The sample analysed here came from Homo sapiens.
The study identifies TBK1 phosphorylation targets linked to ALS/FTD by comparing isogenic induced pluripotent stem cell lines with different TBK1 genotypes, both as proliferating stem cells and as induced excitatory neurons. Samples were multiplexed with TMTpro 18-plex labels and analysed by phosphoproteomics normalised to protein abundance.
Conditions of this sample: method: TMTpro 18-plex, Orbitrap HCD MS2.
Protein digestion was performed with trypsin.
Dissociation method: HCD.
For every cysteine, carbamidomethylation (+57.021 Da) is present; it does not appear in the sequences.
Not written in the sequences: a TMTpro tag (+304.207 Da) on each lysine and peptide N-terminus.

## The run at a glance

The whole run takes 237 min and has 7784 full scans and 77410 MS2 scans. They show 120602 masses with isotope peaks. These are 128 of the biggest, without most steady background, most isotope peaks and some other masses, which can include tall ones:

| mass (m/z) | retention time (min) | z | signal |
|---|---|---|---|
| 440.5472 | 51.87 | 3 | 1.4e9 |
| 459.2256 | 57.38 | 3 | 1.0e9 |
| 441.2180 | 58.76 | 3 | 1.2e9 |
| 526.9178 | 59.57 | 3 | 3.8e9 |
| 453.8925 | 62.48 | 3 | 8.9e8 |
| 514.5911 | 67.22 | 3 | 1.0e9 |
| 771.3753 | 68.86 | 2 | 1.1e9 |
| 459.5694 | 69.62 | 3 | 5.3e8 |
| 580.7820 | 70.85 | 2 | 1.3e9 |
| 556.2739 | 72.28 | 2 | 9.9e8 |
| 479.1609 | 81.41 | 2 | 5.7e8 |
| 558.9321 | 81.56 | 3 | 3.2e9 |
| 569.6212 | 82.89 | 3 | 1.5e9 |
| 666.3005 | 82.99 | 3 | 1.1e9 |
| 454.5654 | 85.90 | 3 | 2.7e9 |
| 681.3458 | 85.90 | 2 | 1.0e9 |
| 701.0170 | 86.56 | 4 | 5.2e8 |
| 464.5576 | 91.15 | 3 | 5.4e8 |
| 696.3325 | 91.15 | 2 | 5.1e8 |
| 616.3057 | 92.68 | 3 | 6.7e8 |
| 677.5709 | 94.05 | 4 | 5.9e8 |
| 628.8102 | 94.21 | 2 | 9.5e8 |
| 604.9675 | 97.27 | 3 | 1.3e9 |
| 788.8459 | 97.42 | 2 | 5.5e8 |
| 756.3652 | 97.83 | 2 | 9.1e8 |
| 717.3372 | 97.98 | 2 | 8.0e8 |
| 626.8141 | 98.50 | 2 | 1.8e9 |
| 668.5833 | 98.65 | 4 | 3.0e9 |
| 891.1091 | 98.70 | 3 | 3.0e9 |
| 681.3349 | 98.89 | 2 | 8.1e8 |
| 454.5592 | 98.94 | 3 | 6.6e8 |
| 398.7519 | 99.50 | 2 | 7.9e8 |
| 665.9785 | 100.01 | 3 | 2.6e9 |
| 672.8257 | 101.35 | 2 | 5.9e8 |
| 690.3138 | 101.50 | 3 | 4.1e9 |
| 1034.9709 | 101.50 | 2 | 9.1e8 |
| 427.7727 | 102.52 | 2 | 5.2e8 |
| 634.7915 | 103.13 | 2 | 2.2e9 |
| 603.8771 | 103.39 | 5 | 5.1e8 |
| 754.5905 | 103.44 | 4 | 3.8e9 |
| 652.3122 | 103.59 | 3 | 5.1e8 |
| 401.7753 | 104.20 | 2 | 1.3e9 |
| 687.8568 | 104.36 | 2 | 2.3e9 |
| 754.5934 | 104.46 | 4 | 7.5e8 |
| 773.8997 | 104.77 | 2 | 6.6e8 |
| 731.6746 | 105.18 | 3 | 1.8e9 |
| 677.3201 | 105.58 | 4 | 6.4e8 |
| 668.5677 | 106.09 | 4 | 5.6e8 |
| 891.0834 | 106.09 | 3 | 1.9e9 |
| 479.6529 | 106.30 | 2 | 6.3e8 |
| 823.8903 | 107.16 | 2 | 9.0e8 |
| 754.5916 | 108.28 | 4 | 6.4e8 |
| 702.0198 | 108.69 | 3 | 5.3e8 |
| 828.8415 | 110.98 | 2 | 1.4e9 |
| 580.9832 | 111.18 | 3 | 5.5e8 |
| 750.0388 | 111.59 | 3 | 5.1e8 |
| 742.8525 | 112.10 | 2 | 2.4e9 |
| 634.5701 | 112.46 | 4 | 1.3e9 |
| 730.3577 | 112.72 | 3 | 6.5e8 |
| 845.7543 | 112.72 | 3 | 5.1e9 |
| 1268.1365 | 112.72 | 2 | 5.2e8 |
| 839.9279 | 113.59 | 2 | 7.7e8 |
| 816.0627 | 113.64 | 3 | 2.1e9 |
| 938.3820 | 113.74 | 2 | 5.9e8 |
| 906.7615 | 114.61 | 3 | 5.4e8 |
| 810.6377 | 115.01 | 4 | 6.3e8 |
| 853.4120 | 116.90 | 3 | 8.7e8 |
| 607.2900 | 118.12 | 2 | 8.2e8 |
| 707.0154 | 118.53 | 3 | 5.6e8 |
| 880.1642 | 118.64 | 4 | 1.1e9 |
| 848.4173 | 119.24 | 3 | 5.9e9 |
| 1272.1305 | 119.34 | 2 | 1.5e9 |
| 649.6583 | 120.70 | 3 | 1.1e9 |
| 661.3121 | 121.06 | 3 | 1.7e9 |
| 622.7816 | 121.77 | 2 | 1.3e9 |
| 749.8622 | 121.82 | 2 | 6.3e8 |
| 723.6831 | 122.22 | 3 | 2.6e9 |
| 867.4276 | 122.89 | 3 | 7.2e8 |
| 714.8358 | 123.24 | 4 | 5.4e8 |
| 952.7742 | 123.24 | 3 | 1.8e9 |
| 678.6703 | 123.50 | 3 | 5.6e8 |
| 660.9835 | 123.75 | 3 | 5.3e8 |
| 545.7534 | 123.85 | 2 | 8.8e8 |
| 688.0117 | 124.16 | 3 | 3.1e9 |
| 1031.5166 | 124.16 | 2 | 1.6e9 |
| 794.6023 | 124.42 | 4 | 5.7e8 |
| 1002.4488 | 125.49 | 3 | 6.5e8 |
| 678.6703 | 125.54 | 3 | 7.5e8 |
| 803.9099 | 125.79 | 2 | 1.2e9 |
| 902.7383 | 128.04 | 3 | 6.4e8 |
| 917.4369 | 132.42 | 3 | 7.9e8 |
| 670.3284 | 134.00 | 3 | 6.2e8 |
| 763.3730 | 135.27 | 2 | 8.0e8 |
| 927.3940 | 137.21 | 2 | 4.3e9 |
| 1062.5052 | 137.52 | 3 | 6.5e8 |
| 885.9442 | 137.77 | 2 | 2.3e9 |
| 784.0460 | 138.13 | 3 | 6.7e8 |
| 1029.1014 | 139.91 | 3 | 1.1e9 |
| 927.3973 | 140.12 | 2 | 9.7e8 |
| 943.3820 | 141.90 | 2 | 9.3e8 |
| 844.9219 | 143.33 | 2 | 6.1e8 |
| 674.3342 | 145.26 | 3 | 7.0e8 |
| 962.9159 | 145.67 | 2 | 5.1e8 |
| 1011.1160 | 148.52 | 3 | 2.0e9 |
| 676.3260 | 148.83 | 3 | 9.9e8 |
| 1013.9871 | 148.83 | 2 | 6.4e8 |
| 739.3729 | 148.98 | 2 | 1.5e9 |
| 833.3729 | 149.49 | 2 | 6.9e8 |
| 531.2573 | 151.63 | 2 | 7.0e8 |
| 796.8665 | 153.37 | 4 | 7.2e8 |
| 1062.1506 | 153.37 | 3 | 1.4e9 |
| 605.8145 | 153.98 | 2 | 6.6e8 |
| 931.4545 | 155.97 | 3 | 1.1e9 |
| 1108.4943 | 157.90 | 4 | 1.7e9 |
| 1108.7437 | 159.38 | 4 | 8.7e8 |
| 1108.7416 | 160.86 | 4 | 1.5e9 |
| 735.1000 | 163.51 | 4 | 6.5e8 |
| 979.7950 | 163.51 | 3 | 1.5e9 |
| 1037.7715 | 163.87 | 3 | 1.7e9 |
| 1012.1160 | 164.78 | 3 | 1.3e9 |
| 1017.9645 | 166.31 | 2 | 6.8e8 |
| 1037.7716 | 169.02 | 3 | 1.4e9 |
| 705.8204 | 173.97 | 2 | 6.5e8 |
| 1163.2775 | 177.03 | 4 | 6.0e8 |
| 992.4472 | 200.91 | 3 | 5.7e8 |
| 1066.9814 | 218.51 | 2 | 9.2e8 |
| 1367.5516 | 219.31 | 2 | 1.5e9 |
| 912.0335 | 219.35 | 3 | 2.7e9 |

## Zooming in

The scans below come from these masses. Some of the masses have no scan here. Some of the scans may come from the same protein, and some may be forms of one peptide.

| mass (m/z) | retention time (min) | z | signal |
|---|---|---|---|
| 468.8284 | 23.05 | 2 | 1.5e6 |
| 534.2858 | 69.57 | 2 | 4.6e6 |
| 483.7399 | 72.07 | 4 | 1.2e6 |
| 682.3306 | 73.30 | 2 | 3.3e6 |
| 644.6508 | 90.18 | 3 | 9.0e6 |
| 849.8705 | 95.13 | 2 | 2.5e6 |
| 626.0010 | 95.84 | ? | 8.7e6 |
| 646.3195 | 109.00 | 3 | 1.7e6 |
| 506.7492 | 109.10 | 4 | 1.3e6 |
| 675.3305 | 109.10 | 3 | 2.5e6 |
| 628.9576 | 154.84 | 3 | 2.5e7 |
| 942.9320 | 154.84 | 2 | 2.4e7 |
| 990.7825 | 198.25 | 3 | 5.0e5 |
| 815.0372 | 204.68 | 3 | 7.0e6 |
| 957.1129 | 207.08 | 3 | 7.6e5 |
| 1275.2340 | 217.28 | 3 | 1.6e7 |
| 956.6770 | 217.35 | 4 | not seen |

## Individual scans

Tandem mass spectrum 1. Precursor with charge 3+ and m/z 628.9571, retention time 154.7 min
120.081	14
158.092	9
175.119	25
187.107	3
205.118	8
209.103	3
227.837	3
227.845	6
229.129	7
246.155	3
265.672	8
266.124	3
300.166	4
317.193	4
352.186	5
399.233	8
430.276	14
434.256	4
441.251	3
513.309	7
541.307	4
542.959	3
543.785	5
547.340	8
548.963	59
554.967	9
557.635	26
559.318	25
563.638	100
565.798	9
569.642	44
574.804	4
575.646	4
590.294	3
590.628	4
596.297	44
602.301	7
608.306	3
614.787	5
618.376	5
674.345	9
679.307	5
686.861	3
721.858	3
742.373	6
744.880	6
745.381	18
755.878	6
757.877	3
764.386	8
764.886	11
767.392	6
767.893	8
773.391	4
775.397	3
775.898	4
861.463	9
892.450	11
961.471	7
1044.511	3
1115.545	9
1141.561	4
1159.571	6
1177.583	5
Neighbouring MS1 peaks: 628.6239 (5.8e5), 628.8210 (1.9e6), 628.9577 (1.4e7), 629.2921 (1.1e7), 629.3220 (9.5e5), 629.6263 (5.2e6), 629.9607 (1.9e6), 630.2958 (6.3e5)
Peptide matches:
1. S[Phospho]RPTS[Phospho]FADELAAR (90%)
2. S[Phospho]RPT[Phospho]SFADELAAR (5%)
The peaks do not settle the modification site.
Protein: WASH complex subunit 2A (WASHC2A, Q641Q2) (or a close relative)
Fragment assignments for the leading candidate:
parent-H3PO4³⁺ 596.297
y1 175.119
y5 559.318
y7 745.381
y4 430.276
F immonium 120.081
y8 892.450
y1-NH3 158.092
y6 674.345
b2-H3PO4²⁺ 265.672
y2-NH3 229.129
y9-H3PO4 961.471
y11-H3PO4 1159.571
b9-H3PO4²⁺ 679.307
b8-H3PO4²⁺ 614.787
y3 317.193
y5-H2O 541.307
y3-NH3 300.166
y2 246.155

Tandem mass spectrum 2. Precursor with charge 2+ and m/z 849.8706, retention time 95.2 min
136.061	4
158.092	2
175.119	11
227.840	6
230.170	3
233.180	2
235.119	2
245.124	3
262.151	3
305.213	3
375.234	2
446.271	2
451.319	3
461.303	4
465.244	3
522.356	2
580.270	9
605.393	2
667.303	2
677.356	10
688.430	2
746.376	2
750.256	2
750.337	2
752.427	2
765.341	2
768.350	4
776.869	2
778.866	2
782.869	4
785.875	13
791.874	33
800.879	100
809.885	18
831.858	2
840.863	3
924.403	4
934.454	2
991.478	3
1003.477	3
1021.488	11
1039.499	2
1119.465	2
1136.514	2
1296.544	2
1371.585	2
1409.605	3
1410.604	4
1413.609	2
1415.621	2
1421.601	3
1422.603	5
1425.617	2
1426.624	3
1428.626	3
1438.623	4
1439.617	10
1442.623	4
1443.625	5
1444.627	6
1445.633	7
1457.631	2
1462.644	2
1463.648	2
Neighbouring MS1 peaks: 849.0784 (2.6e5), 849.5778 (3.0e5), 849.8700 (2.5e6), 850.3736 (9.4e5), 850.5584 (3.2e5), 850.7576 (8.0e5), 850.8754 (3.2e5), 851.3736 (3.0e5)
Peptide matches:
1. CDSTSS[Phospho]GSSALSR (85%)
2. CDSTS[Phospho]SGSSALSR (10%)
The peaks do not settle the modification site.
Protein: Tumor necrosis factor receptor superfamily member 21 (TNFRSF21, O75509)
Fragment assignments for the leading candidate:
parent-H3PO4²⁺ 800.879
y11-H3PO4 1021.488
y1 175.119
y7 677.356
b2 580.270
b4 768.350
b6-H3PO4 924.403
parent-H2O²⁺ 840.863
b1 465.244
y2-NH3 245.124
whole tag 305.213
y2 262.151
y3 375.234
y12-H3PO4 1136.514
y1-NH3 158.092
b3 667.303
y10-H3PO4 934.454
y11 1119.465
b4-H2O 750.337
y8-H3PO4 746.376
y4 446.271

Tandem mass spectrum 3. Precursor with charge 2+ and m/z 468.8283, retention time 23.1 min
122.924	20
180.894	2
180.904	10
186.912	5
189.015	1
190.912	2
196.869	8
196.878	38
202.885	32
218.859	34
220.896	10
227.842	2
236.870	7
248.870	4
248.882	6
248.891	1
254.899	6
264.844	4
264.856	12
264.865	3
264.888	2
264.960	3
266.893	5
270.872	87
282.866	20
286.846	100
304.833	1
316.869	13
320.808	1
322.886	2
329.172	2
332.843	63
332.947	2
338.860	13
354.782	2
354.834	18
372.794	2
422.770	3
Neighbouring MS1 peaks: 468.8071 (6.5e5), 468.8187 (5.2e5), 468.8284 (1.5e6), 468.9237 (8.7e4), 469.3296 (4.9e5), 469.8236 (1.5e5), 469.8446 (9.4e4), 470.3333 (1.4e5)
Peptide matches: no confident match

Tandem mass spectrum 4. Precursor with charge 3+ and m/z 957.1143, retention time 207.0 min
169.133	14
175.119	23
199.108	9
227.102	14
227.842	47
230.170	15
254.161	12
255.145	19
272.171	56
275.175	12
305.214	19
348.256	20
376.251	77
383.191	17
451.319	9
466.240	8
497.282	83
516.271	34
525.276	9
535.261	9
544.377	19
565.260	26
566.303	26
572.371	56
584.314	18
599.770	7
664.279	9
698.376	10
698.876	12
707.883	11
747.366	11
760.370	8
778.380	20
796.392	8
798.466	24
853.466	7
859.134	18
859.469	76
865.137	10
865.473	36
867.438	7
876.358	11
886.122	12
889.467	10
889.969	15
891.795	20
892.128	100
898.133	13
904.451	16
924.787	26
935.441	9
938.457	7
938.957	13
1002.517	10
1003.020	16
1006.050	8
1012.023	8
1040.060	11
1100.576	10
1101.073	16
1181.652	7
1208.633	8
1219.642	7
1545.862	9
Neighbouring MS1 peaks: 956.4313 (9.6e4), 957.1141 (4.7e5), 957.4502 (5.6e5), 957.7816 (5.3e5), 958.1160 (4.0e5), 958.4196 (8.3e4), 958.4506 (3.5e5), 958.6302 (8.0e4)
Peptide matches:
1. APVPEPGLDLS[Phospho]LS[Phospho]PRPDS[Phospho]PQPR (55%)
Protein: Protein phosphatase 1 regulatory subunit 35 (PPP1R35, Q8TAP8), if the peptide is right
Fragment assignments:
y4 497.282
b1 376.251
y2 272.171
b3 572.371
y9-H3PO4²⁺ 516.271
y9²⁺ 565.260
y5-H3PO4 566.303
b5 798.466
y1 175.119
a1 348.256
y7-H3PO4 778.380
whole tag 305.214
a3 544.377
y2-NH3 255.145
int(PGLD) 383.191
y2-H2O 254.161
y7 876.358
y5 664.279
int(PRPD) 466.240
y10-H3PO4²⁺ 599.770

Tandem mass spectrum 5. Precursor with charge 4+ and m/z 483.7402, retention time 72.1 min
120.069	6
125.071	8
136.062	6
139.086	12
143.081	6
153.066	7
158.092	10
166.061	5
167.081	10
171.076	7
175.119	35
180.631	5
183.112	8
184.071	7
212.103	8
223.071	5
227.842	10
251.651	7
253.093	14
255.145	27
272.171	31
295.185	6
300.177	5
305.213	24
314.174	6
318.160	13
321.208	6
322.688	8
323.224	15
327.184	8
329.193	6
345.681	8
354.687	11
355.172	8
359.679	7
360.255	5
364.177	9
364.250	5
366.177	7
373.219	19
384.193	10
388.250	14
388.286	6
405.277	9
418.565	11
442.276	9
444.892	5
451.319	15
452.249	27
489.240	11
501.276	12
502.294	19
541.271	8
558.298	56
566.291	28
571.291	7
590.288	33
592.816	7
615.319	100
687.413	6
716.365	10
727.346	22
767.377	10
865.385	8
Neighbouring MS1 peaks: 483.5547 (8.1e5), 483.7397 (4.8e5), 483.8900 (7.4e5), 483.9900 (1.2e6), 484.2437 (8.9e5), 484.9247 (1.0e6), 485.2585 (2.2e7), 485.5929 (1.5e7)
Peptide matches:
1. LNSNDEDIHTANER (90%)
Protein: Argininosuccinate lyase (ASL, P04424)
Fragment assignments:
y1 175.119
y5 590.288
whole tag 305.213
y6 727.346
y4 489.240
y1-NH3 158.092
y6²⁺ 364.177
y6-H2O²⁺ 355.172

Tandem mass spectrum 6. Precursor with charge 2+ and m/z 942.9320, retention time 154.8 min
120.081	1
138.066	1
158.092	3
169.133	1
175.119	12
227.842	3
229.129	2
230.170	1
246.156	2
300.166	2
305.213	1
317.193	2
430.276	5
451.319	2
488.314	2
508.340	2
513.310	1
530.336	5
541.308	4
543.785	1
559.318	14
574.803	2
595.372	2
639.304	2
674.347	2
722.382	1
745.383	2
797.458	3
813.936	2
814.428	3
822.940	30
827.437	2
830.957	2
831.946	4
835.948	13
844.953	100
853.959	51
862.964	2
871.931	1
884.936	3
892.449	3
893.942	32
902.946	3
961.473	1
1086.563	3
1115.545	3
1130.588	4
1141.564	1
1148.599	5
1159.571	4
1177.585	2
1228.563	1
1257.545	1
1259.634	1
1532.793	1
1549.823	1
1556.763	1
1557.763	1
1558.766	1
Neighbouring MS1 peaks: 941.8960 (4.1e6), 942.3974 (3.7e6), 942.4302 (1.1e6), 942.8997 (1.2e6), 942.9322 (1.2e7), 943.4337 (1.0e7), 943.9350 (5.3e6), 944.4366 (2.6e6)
Same neutral mass as scan 1, at another charge and at about the same time. Shared peaks include scan 1's y1, y2, y3, y4, y5, y6, y7 and y8.
Peptide matches:
1. S[Phospho]RPTS[Phospho]FADELAAR (90%)
2. S[Phospho]RPT[Phospho]SFADELAAR (5%)
The peaks do not settle the modification site.
Protein: WASH complex subunit 2A (WASHC2A, Q641Q2) (or a close relative)
Fragment assignments for the leading candidate:
parent-H3PO4²⁺ 893.942
y5 559.318
y1 175.119
y4 430.276
b2-H3PO4 530.336
y11-H3PO4 1159.571
y5-H2O 541.308
y8 892.449
y1-NH3 158.092
y2-NH3 229.129
y2 246.156
y3 317.193
y7 745.383
y3-NH3 300.166
y6 674.347
y9-H3PO4 961.473
whole tag 305.213
b8-H3PO4 1228.563
y11 1257.545
F immonium 120.081

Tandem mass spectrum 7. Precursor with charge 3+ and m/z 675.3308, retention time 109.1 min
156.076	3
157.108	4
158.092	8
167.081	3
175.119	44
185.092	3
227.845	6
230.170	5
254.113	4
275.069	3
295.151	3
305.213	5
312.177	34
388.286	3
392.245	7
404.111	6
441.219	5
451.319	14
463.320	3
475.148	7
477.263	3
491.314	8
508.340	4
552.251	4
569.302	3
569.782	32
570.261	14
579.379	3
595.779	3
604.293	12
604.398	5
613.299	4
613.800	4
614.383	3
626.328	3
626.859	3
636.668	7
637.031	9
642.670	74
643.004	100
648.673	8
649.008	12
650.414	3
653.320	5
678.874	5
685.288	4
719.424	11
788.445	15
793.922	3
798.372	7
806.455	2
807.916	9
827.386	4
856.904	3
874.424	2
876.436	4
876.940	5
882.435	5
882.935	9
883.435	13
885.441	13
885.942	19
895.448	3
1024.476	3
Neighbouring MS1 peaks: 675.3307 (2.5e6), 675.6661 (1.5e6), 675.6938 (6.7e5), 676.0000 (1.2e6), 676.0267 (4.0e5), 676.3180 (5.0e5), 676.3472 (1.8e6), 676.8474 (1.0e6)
Peptide matches:
1. SVLDS[Phospho]PSRLDEEHR (98%)
Protein: Isoform 2 of Dystrobrevin beta (DTNB, O60941-2) (or a close relative)
Fragment assignments:
parent-H3PO4³⁺ M+1 643.004
parent-H3PO4³⁺ 642.670
y1 175.119
y2 312.177
y9²⁺ 569.782
b5-H3PO4 788.445
y4 570.261
y10-H3PO4²⁺ 604.293
b4 719.424
b12-H3PO4²⁺ 807.916
b2 491.314
y1-NH3 158.092
y6 798.372
b1 392.245
whole tag 305.213
b3 604.398
y3 441.219
b10-H3PO4²⁺ 678.874
y5 685.288
y1-H2O 157.108
y4-H2O 552.251
int(PS-H2O) 167.081
y2-NH3 295.151
int(PSRLD) 569.302
int(PS) 185.092
y8-NH3 1024.476
b12²⁺ 856.904
a2 463.320

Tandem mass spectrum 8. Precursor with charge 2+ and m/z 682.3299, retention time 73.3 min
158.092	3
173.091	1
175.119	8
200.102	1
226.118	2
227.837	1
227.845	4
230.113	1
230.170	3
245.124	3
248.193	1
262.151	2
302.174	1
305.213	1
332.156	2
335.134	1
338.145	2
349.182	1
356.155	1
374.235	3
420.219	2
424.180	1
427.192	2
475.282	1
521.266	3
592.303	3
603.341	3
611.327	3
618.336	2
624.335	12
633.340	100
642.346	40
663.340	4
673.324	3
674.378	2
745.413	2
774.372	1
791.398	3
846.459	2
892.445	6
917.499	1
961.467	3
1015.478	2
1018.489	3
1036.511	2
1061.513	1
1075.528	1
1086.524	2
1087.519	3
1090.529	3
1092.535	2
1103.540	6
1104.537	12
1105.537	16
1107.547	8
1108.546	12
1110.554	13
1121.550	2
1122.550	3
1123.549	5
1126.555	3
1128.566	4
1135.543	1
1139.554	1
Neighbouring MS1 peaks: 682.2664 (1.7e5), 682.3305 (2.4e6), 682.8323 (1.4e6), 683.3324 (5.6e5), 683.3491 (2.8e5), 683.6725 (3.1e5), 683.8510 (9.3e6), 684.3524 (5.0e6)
Peptide matches:
1. S[Phospho]TQAATASSR (99%)
Protein: Glycine amidinotransferase, mitochondrial (GATM, P50440)
Fragment assignments:
parent-H3PO4²⁺ 633.340
y1 175.119
y9 892.445
y7 663.340
y1-NH3 158.092
y6 592.303
b3-H3PO4 603.341
parent-H2O²⁺ 673.324
y2-NH3 245.124
y8 791.398
y5 521.266
y3-NH3 332.156
b5-H3PO4 745.413
b4-H3PO4 674.378
y2 262.151
y4 420.219
b7 1015.478
b6-H3PO4 846.459
whole tag 305.213
y3 349.182
int(TQ) 230.113
b2-H3PO4 475.282
b7-H3PO4 917.499
int(QA) 200.102
y8-NH3 774.372
int(AT) 173.091

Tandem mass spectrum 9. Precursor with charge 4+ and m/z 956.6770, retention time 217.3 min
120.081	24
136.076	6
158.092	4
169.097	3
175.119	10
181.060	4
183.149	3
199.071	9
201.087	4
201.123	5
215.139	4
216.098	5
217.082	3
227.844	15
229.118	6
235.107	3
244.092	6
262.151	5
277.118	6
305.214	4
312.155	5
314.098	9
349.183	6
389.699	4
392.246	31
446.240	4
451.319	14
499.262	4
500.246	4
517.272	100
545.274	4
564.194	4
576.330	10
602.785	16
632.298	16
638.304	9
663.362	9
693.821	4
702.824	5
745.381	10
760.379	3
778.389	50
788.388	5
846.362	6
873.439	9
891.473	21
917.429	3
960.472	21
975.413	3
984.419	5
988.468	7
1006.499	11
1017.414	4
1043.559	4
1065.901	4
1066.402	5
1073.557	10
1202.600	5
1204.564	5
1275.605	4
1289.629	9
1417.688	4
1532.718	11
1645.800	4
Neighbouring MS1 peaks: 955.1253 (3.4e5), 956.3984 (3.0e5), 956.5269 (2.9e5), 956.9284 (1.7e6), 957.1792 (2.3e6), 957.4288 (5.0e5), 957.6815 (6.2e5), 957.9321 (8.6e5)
Peptide matches:
1. SPSSDLDT[Phospho]DAEGDDFELLDQSELSQLDPASSR (99%)
Protein: Reticulophagy regulator 3 (RETREG3, Q86VR2)
Fragment assignments:
y5 517.272
b5 778.389
b1 392.246
F immonium 120.081
b6 891.473
y9 960.472
y6 632.298
b7 1006.499
y14 1532.718
y10 1073.557
y7 745.381
b3 576.330
y1 175.119
b4 663.362
int(SE-H2O) 199.071
y12 1289.629
y8 873.439
y3 349.183
int(FE) 277.118
int(DL) 229.118
int(DQ) 244.092
int(LS) 201.123
b9-H3PO4 1204.564
y11 1202.600
int(QS) 216.098
y2 262.151
y5-H2O 499.262
y15 1645.800
int(AE) 201.087
b10-H3PO4 1275.605
whole tag 305.214
y13 1417.688
y5-NH3 500.246
y1-NH3 158.092
b5-H2O 760.379
int(PA) 169.097
int(SE) 217.082

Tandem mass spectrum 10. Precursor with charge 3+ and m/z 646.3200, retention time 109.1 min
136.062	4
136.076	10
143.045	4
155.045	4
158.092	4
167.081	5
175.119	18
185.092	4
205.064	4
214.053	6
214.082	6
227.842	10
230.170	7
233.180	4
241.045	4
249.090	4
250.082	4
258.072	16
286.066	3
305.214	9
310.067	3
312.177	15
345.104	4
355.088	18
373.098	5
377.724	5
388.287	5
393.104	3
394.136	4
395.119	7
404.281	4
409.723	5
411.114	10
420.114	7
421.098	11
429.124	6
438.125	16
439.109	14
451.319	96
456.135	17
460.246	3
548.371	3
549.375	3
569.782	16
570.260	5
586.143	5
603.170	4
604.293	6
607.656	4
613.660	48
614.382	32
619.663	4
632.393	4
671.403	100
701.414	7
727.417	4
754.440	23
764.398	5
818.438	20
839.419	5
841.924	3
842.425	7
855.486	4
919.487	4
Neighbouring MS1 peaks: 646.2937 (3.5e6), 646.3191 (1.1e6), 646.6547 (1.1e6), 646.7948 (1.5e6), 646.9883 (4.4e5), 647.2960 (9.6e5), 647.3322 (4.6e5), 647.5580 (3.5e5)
Compared with scan 7, this peptide measures about 87.03 Da lighter. Recurring here: that scan's y1, y2, y4 and y9²⁺. Shifted by that mass: scan 7's b2 to 404.281 (b1 here), b4 to 632.393 (b3 here).
Peptide matches:
1. VLDS[Phospho]PSRLDEEHR (98%)
Protein: Isoform 2 of Dystrobrevin beta (DTNB, O60941-2) (or a close relative)
Fragment assignments:
parent-H3PO4³⁺ 613.660
b3-H2O 614.382
y1 175.119
y9²⁺ 569.782
y2 312.177
whole tag 305.214
b4-H3PO4 701.414
y10-H3PO4²⁺ 604.293
b11-H3PO4²⁺ 764.398
y4 570.260
b3 632.393
y1-NH3 158.092
b1 404.281

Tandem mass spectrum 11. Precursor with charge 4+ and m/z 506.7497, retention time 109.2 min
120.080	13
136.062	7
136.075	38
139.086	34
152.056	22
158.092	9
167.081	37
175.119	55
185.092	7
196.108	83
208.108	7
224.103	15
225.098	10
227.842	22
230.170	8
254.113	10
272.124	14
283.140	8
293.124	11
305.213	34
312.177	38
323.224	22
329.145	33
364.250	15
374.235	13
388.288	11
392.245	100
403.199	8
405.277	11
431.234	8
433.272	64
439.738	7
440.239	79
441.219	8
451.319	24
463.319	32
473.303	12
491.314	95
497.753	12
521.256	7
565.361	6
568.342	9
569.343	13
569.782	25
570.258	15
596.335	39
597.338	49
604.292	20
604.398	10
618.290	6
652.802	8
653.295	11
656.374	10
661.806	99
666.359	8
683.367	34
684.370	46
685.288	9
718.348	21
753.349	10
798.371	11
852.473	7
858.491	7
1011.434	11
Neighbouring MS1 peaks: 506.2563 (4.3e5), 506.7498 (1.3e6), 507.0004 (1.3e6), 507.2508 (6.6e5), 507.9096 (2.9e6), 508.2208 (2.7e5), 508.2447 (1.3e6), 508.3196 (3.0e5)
Same neutral mass as scan 7, in a different charge state and at about the same time. Recurring here: scan 7's b3, y1, y2, y3, y4, y5, y6 and y9²⁺.
Peptide matches:
1. SVLDS[Phospho]PSRLDEEHR (99%)
Protein: Isoform 2 of Dystrobrevin beta (DTNB, O60941-2) (or a close relative)
Fragment assignments:
b1 392.245
y11-H3PO4²⁺ 661.806
b2 491.314
y1 175.119
y2 312.177
whole tag 305.213
a2 463.319
y9²⁺ 569.782
y12-H3PO4²⁺ 718.348
y10-H3PO4²⁺ 604.292
a1 364.250
y4 570.258
b2-H2O 473.303
y6 798.371
b3 604.398
y5 685.288
y1-NH3 158.092
y3 441.219
y8²⁺ 521.256

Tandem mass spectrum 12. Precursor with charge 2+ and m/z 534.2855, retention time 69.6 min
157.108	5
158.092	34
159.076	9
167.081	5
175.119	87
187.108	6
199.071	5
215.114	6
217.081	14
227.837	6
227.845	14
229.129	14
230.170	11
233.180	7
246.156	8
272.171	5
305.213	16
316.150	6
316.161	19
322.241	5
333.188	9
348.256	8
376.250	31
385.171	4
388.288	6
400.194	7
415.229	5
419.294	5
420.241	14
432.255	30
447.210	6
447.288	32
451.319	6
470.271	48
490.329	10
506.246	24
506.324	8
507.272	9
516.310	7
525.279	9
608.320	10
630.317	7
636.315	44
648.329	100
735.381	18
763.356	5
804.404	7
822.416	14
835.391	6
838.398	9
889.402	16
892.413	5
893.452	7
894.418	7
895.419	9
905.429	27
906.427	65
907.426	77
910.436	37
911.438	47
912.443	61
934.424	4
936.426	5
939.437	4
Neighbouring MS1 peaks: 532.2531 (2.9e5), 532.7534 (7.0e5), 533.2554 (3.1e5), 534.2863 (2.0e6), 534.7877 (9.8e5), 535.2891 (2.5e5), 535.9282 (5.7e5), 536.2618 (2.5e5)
Peptide matches:
1. DSEVSAR (99%)
Protein: Histone deacetylase complex subunit SAP130 (SAP130, Q9H0E3)
Fragment assignments:
y6 648.329
y1 175.119
b3 636.315
y1-NH3 158.092
y4 432.255
y3-NH3 316.161
b4 735.381
whole tag 305.213
b5 822.416
y2-NH3 229.129
b1 420.241
a3 608.320
y3 333.188
parent-H2O²⁺ 525.279
b2 507.272
y2 246.156
b5-H2O 804.404
y6-H2O 630.317
b6 893.452
int(SEV) 316.150
y4-NH3 415.229
y1-H2O 157.108

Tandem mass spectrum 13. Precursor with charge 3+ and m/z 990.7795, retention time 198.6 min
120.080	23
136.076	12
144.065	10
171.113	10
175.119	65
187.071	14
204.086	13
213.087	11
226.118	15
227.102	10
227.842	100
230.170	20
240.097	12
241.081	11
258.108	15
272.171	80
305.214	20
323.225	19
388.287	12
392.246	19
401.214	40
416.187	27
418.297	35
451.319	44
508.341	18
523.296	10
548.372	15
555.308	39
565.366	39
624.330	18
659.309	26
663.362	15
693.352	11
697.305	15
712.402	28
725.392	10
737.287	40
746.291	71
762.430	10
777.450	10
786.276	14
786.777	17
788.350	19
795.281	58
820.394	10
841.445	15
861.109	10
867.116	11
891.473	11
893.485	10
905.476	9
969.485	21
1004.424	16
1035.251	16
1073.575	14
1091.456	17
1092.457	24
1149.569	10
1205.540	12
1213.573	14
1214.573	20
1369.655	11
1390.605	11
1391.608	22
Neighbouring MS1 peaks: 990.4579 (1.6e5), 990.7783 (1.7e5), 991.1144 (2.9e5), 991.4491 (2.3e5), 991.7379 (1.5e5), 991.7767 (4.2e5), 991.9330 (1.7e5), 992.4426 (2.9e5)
Peptide matches:
1. LFM[Oxidation]EQEDVGLGELSSEEGSVGS[Phospho]DR (80%)
2. LFM[Oxidation]EQEDVGLGELSSEEGS[Phospho]VGSDR (15%)
The peaks do not settle the modification site.
Protein: WASH complex subunit 2A (WASHC2A, Q641Q2) (or a close relative)
Fragment assignments for the leading candidate:
y1 175.119
b2 565.366
b1 418.297
b3 712.402
y4-H3PO4 416.187
y7-H3PO4 659.309
F immonium 120.080
whole tag 305.214
b7 M+1 1214.573
y8-H3PO4 788.350
y11-H3PO4 1091.456
y10-H3PO4 1004.424
b4 841.445
b7 1213.573
b9 1369.655
y14-H3PO4 1390.605
b4-CH4SO 777.450
b7-CH4SO 1149.569

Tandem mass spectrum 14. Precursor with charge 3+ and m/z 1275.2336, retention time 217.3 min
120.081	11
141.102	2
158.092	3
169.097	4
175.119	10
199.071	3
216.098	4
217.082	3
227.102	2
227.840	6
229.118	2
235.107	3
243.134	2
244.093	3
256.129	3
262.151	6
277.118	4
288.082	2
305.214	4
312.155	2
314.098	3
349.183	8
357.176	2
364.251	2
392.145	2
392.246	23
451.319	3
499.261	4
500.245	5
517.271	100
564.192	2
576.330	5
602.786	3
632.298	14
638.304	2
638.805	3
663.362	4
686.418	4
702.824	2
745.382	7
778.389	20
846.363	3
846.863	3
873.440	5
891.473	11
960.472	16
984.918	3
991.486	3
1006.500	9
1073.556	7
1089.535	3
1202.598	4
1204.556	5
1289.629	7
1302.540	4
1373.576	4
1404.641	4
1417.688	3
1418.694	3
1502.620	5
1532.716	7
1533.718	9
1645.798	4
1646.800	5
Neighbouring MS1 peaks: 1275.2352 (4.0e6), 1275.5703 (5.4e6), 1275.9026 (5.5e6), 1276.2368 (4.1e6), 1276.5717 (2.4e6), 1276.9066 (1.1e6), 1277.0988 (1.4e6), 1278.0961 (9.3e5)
The same neutral mass as scan 9, in a different charge state and at about the same time. The peaks in common include that scan's y8, y9, y10, y11, y12, y13, y14 and y15.
Peptide matches:
1. SPSSDLDT[Phospho]DAEGDDFELLDQSELSQLDPASSR (99%)
Protein: Reticulophagy regulator 3 (RETREG3, Q86VR2)
Fragment assignments:
y5 517.271
b1 392.246
b5 778.389
y9 960.472
y6 632.298
F immonium 120.081
b6 891.473
y1 175.119
y14 M+1 1533.718
b7 1006.500
y3 349.183
y14 1532.716
y10 1073.556
y7 745.382
y12 1289.629
y2 262.151
y8 873.440
y5-NH3 500.245
b11 1502.620
b3 576.330
y15 M+1 1646.800
b9-H3PO4 1204.556
y5-H2O 499.261
int(FE) 277.118
b11-H3PO4 1404.641
b4 663.362
y15 1645.798
int(PA) 169.097
y11 1202.598
whole tag 305.214
b9 1302.540
int(QS) 216.098
b10 1373.576
int(DQ) 244.093
y13 M+1 1418.694
b8-H3PO4 1089.535
int(SE-H2O) 199.071
int(PAS) 256.129
y13 1417.688
y1-NH3 158.092
int(SE) 217.082
a1 364.251
int(PA-CO) 141.102
int(DFE) 392.145
int(DL) 229.118
int(LDQ) 357.176
int(GDD) 288.082
int(EL) 243.134

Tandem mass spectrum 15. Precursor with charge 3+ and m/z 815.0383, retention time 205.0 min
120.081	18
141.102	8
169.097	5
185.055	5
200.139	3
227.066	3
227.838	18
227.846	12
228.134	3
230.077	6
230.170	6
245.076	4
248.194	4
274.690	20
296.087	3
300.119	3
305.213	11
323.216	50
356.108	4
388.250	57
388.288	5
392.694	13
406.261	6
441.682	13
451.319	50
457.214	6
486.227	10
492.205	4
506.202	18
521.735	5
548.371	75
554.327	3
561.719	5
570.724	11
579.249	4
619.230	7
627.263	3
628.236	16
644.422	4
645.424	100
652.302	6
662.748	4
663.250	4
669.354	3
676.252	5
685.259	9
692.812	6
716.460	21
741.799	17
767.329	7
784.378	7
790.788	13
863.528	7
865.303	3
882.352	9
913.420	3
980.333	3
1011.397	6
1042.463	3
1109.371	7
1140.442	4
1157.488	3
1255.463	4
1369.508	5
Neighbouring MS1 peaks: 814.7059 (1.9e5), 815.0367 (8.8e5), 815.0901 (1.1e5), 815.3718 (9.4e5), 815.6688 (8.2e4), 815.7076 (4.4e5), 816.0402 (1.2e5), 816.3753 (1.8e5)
Peptide matches:
1. T[Phospho]PS[Phospho]DDEEDNLFAPPK (99%)
Protein: WASH complex subunit 2A (WASHC2A, Q641Q2) (or a close relative)
Fragment assignments:
y3 645.424
y2 548.371
y1 451.319
y3²⁺ 323.216
y4 716.460
y2²⁺ 274.690
F immonium 120.081
whole tag 305.213
b1 486.227
b5-H3PO4 882.352
int(AP-CO) 141.102
b6 1109.371
b4-H3PO4 767.329
y5 863.528
b6-H3PO4 1011.397
b3-H3PO4 652.302
int(DN) 230.077
b9-H3PO4 1369.508
int(AP) 169.097
b8-H3PO4 1255.463
b7-H3PO4 1140.442
int(DE) 245.076
b5 980.333
int(NL-CO) 200.139
int(NL) 228.134
int(DE-H2O) 227.066
b4 865.303

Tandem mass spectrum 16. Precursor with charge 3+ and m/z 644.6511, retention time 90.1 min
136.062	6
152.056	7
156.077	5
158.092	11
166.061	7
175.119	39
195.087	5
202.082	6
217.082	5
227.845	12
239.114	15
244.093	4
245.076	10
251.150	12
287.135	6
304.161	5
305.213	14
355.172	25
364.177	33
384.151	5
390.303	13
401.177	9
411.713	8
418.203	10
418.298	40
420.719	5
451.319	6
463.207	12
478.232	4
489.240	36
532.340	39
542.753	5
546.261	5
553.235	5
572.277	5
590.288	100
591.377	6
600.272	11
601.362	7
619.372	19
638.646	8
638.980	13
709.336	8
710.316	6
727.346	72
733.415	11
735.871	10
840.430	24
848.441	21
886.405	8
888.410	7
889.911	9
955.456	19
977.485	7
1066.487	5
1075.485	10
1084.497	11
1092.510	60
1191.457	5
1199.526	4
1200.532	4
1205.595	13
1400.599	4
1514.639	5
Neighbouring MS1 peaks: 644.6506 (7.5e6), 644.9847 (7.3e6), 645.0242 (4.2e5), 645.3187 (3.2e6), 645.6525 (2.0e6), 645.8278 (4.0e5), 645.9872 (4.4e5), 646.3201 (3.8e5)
Same neutral mass as scan 5, at another charge, but 18 min later. The peaks in common include that scan's y1, y4, y5, y6 and y6²⁺.
Peptide matches:
1. LNSNDEDIHTANER (99%)
Protein: Argininosuccinate lyase (ASL, P04424)
Fragment assignments:
y5 590.288
y6 727.346
b7 1092.510
b1 418.298
y1 175.119
b2 532.340
y4 489.240
y6²⁺ 364.177
y6-H2O²⁺ 355.172
y7 840.430
b5 848.441
b3 619.372
y8 955.456
int(HT) 239.114
whole tag 305.213
parent-NH3³⁺ 638.980
a1 390.303
b8 1205.595
int(IH) 251.150
b4 733.415
y1-NH3 158.092
y9 1084.497
y10²⁺ 600.272
b7-NH3 1075.485
int(DE) 245.076
y3 418.203
y3-NH3 401.177
y6-H2O 709.336
parent-H2O³⁺ 638.646
y7-H2O²⁺ 411.713
b6 977.485
b3-H2O 601.362
int(NS) 202.082
y6-NH3 710.316
y2-NH3 287.135
a3 591.377
y2 304.161
y13 1514.639
y9-H2O 1066.487
y5-H2O 572.277
y9²⁺ 542.753
int(DE-CO) 217.082
y7²⁺ 420.719
y12 1400.599
int(NE) 244.093
y10 M+1 1200.532
y10 1199.526
y8²⁺ 478.232

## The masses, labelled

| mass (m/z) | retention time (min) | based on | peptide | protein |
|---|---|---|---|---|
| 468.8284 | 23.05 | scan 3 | no label | - |
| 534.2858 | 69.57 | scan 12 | DSEVSAR | SAP130 |
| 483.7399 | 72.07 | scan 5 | LNSNDEDIHTANER | ASL |
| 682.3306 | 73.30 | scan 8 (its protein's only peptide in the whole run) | S[Phospho]TQAATASSR | GATM (rests on one peptide) |
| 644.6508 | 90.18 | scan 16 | LNSNDEDIHTANER | ASL |
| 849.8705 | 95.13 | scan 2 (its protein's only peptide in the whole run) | CDSTSS[Phospho]GSSALSR (site uncertain) | TNFRSF21 (rests on one peptide) |
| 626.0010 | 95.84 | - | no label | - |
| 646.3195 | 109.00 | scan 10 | VLDS[Phospho]PSRLDEEHR | DTNB (or a close relative) |
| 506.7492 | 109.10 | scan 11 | SVLDS[Phospho]PSRLDEEHR | DTNB (or a close relative) |
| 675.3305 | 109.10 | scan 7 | SVLDS[Phospho]PSRLDEEHR | DTNB (or a close relative) |
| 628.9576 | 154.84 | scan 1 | S[Phospho]RPTS[Phospho]FADELAAR (site uncertain) | WASHC2A (or a close relative) |
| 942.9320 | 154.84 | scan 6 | S[Phospho]RPTS[Phospho]FADELAAR (site uncertain) | WASHC2A (or a close relative) |
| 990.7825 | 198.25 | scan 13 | LFM[Oxidation]EQEDVGLGELSSEEGSVGS[Phospho]DR (site uncertain) | WASHC2A (or a close relative) |
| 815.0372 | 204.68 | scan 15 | T[Phospho]PS[Phospho]DDEEDNLFAPPK | WASHC2A (or a close relative) |
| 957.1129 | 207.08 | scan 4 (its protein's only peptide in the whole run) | APVPEPGLDLS[Phospho]LS[Phospho]PRPDS[Phospho]PQPR (uncertain) | PPP1R35, if the peptide is right (rests on one peptide) |
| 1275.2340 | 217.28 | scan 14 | SPSSDLDT[Phospho]DAEGDDFELLDQSELSQLDPASSR | RETREG3 |
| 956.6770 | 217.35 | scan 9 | SPSSDLDT[Phospho]DAEGDDFELLDQSELSQLDPASSR | RETREG3 |

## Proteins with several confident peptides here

- Scans 1, 6, 13 and 15: 3 peptides of WASH complex subunit 2A (WASHC2A, Q641Q2). These scans cover residues 192-215, 284-296 and 331-345 of its 1341 residues. Each could also come from a close relative.
- Scans 7, 10 and 11: 2 peptides of Isoform 2 of Dystrobrevin beta (DTNB, O60941-2). These scans cover residues 360-373 of its 567 residues. Each could also come from a close relative.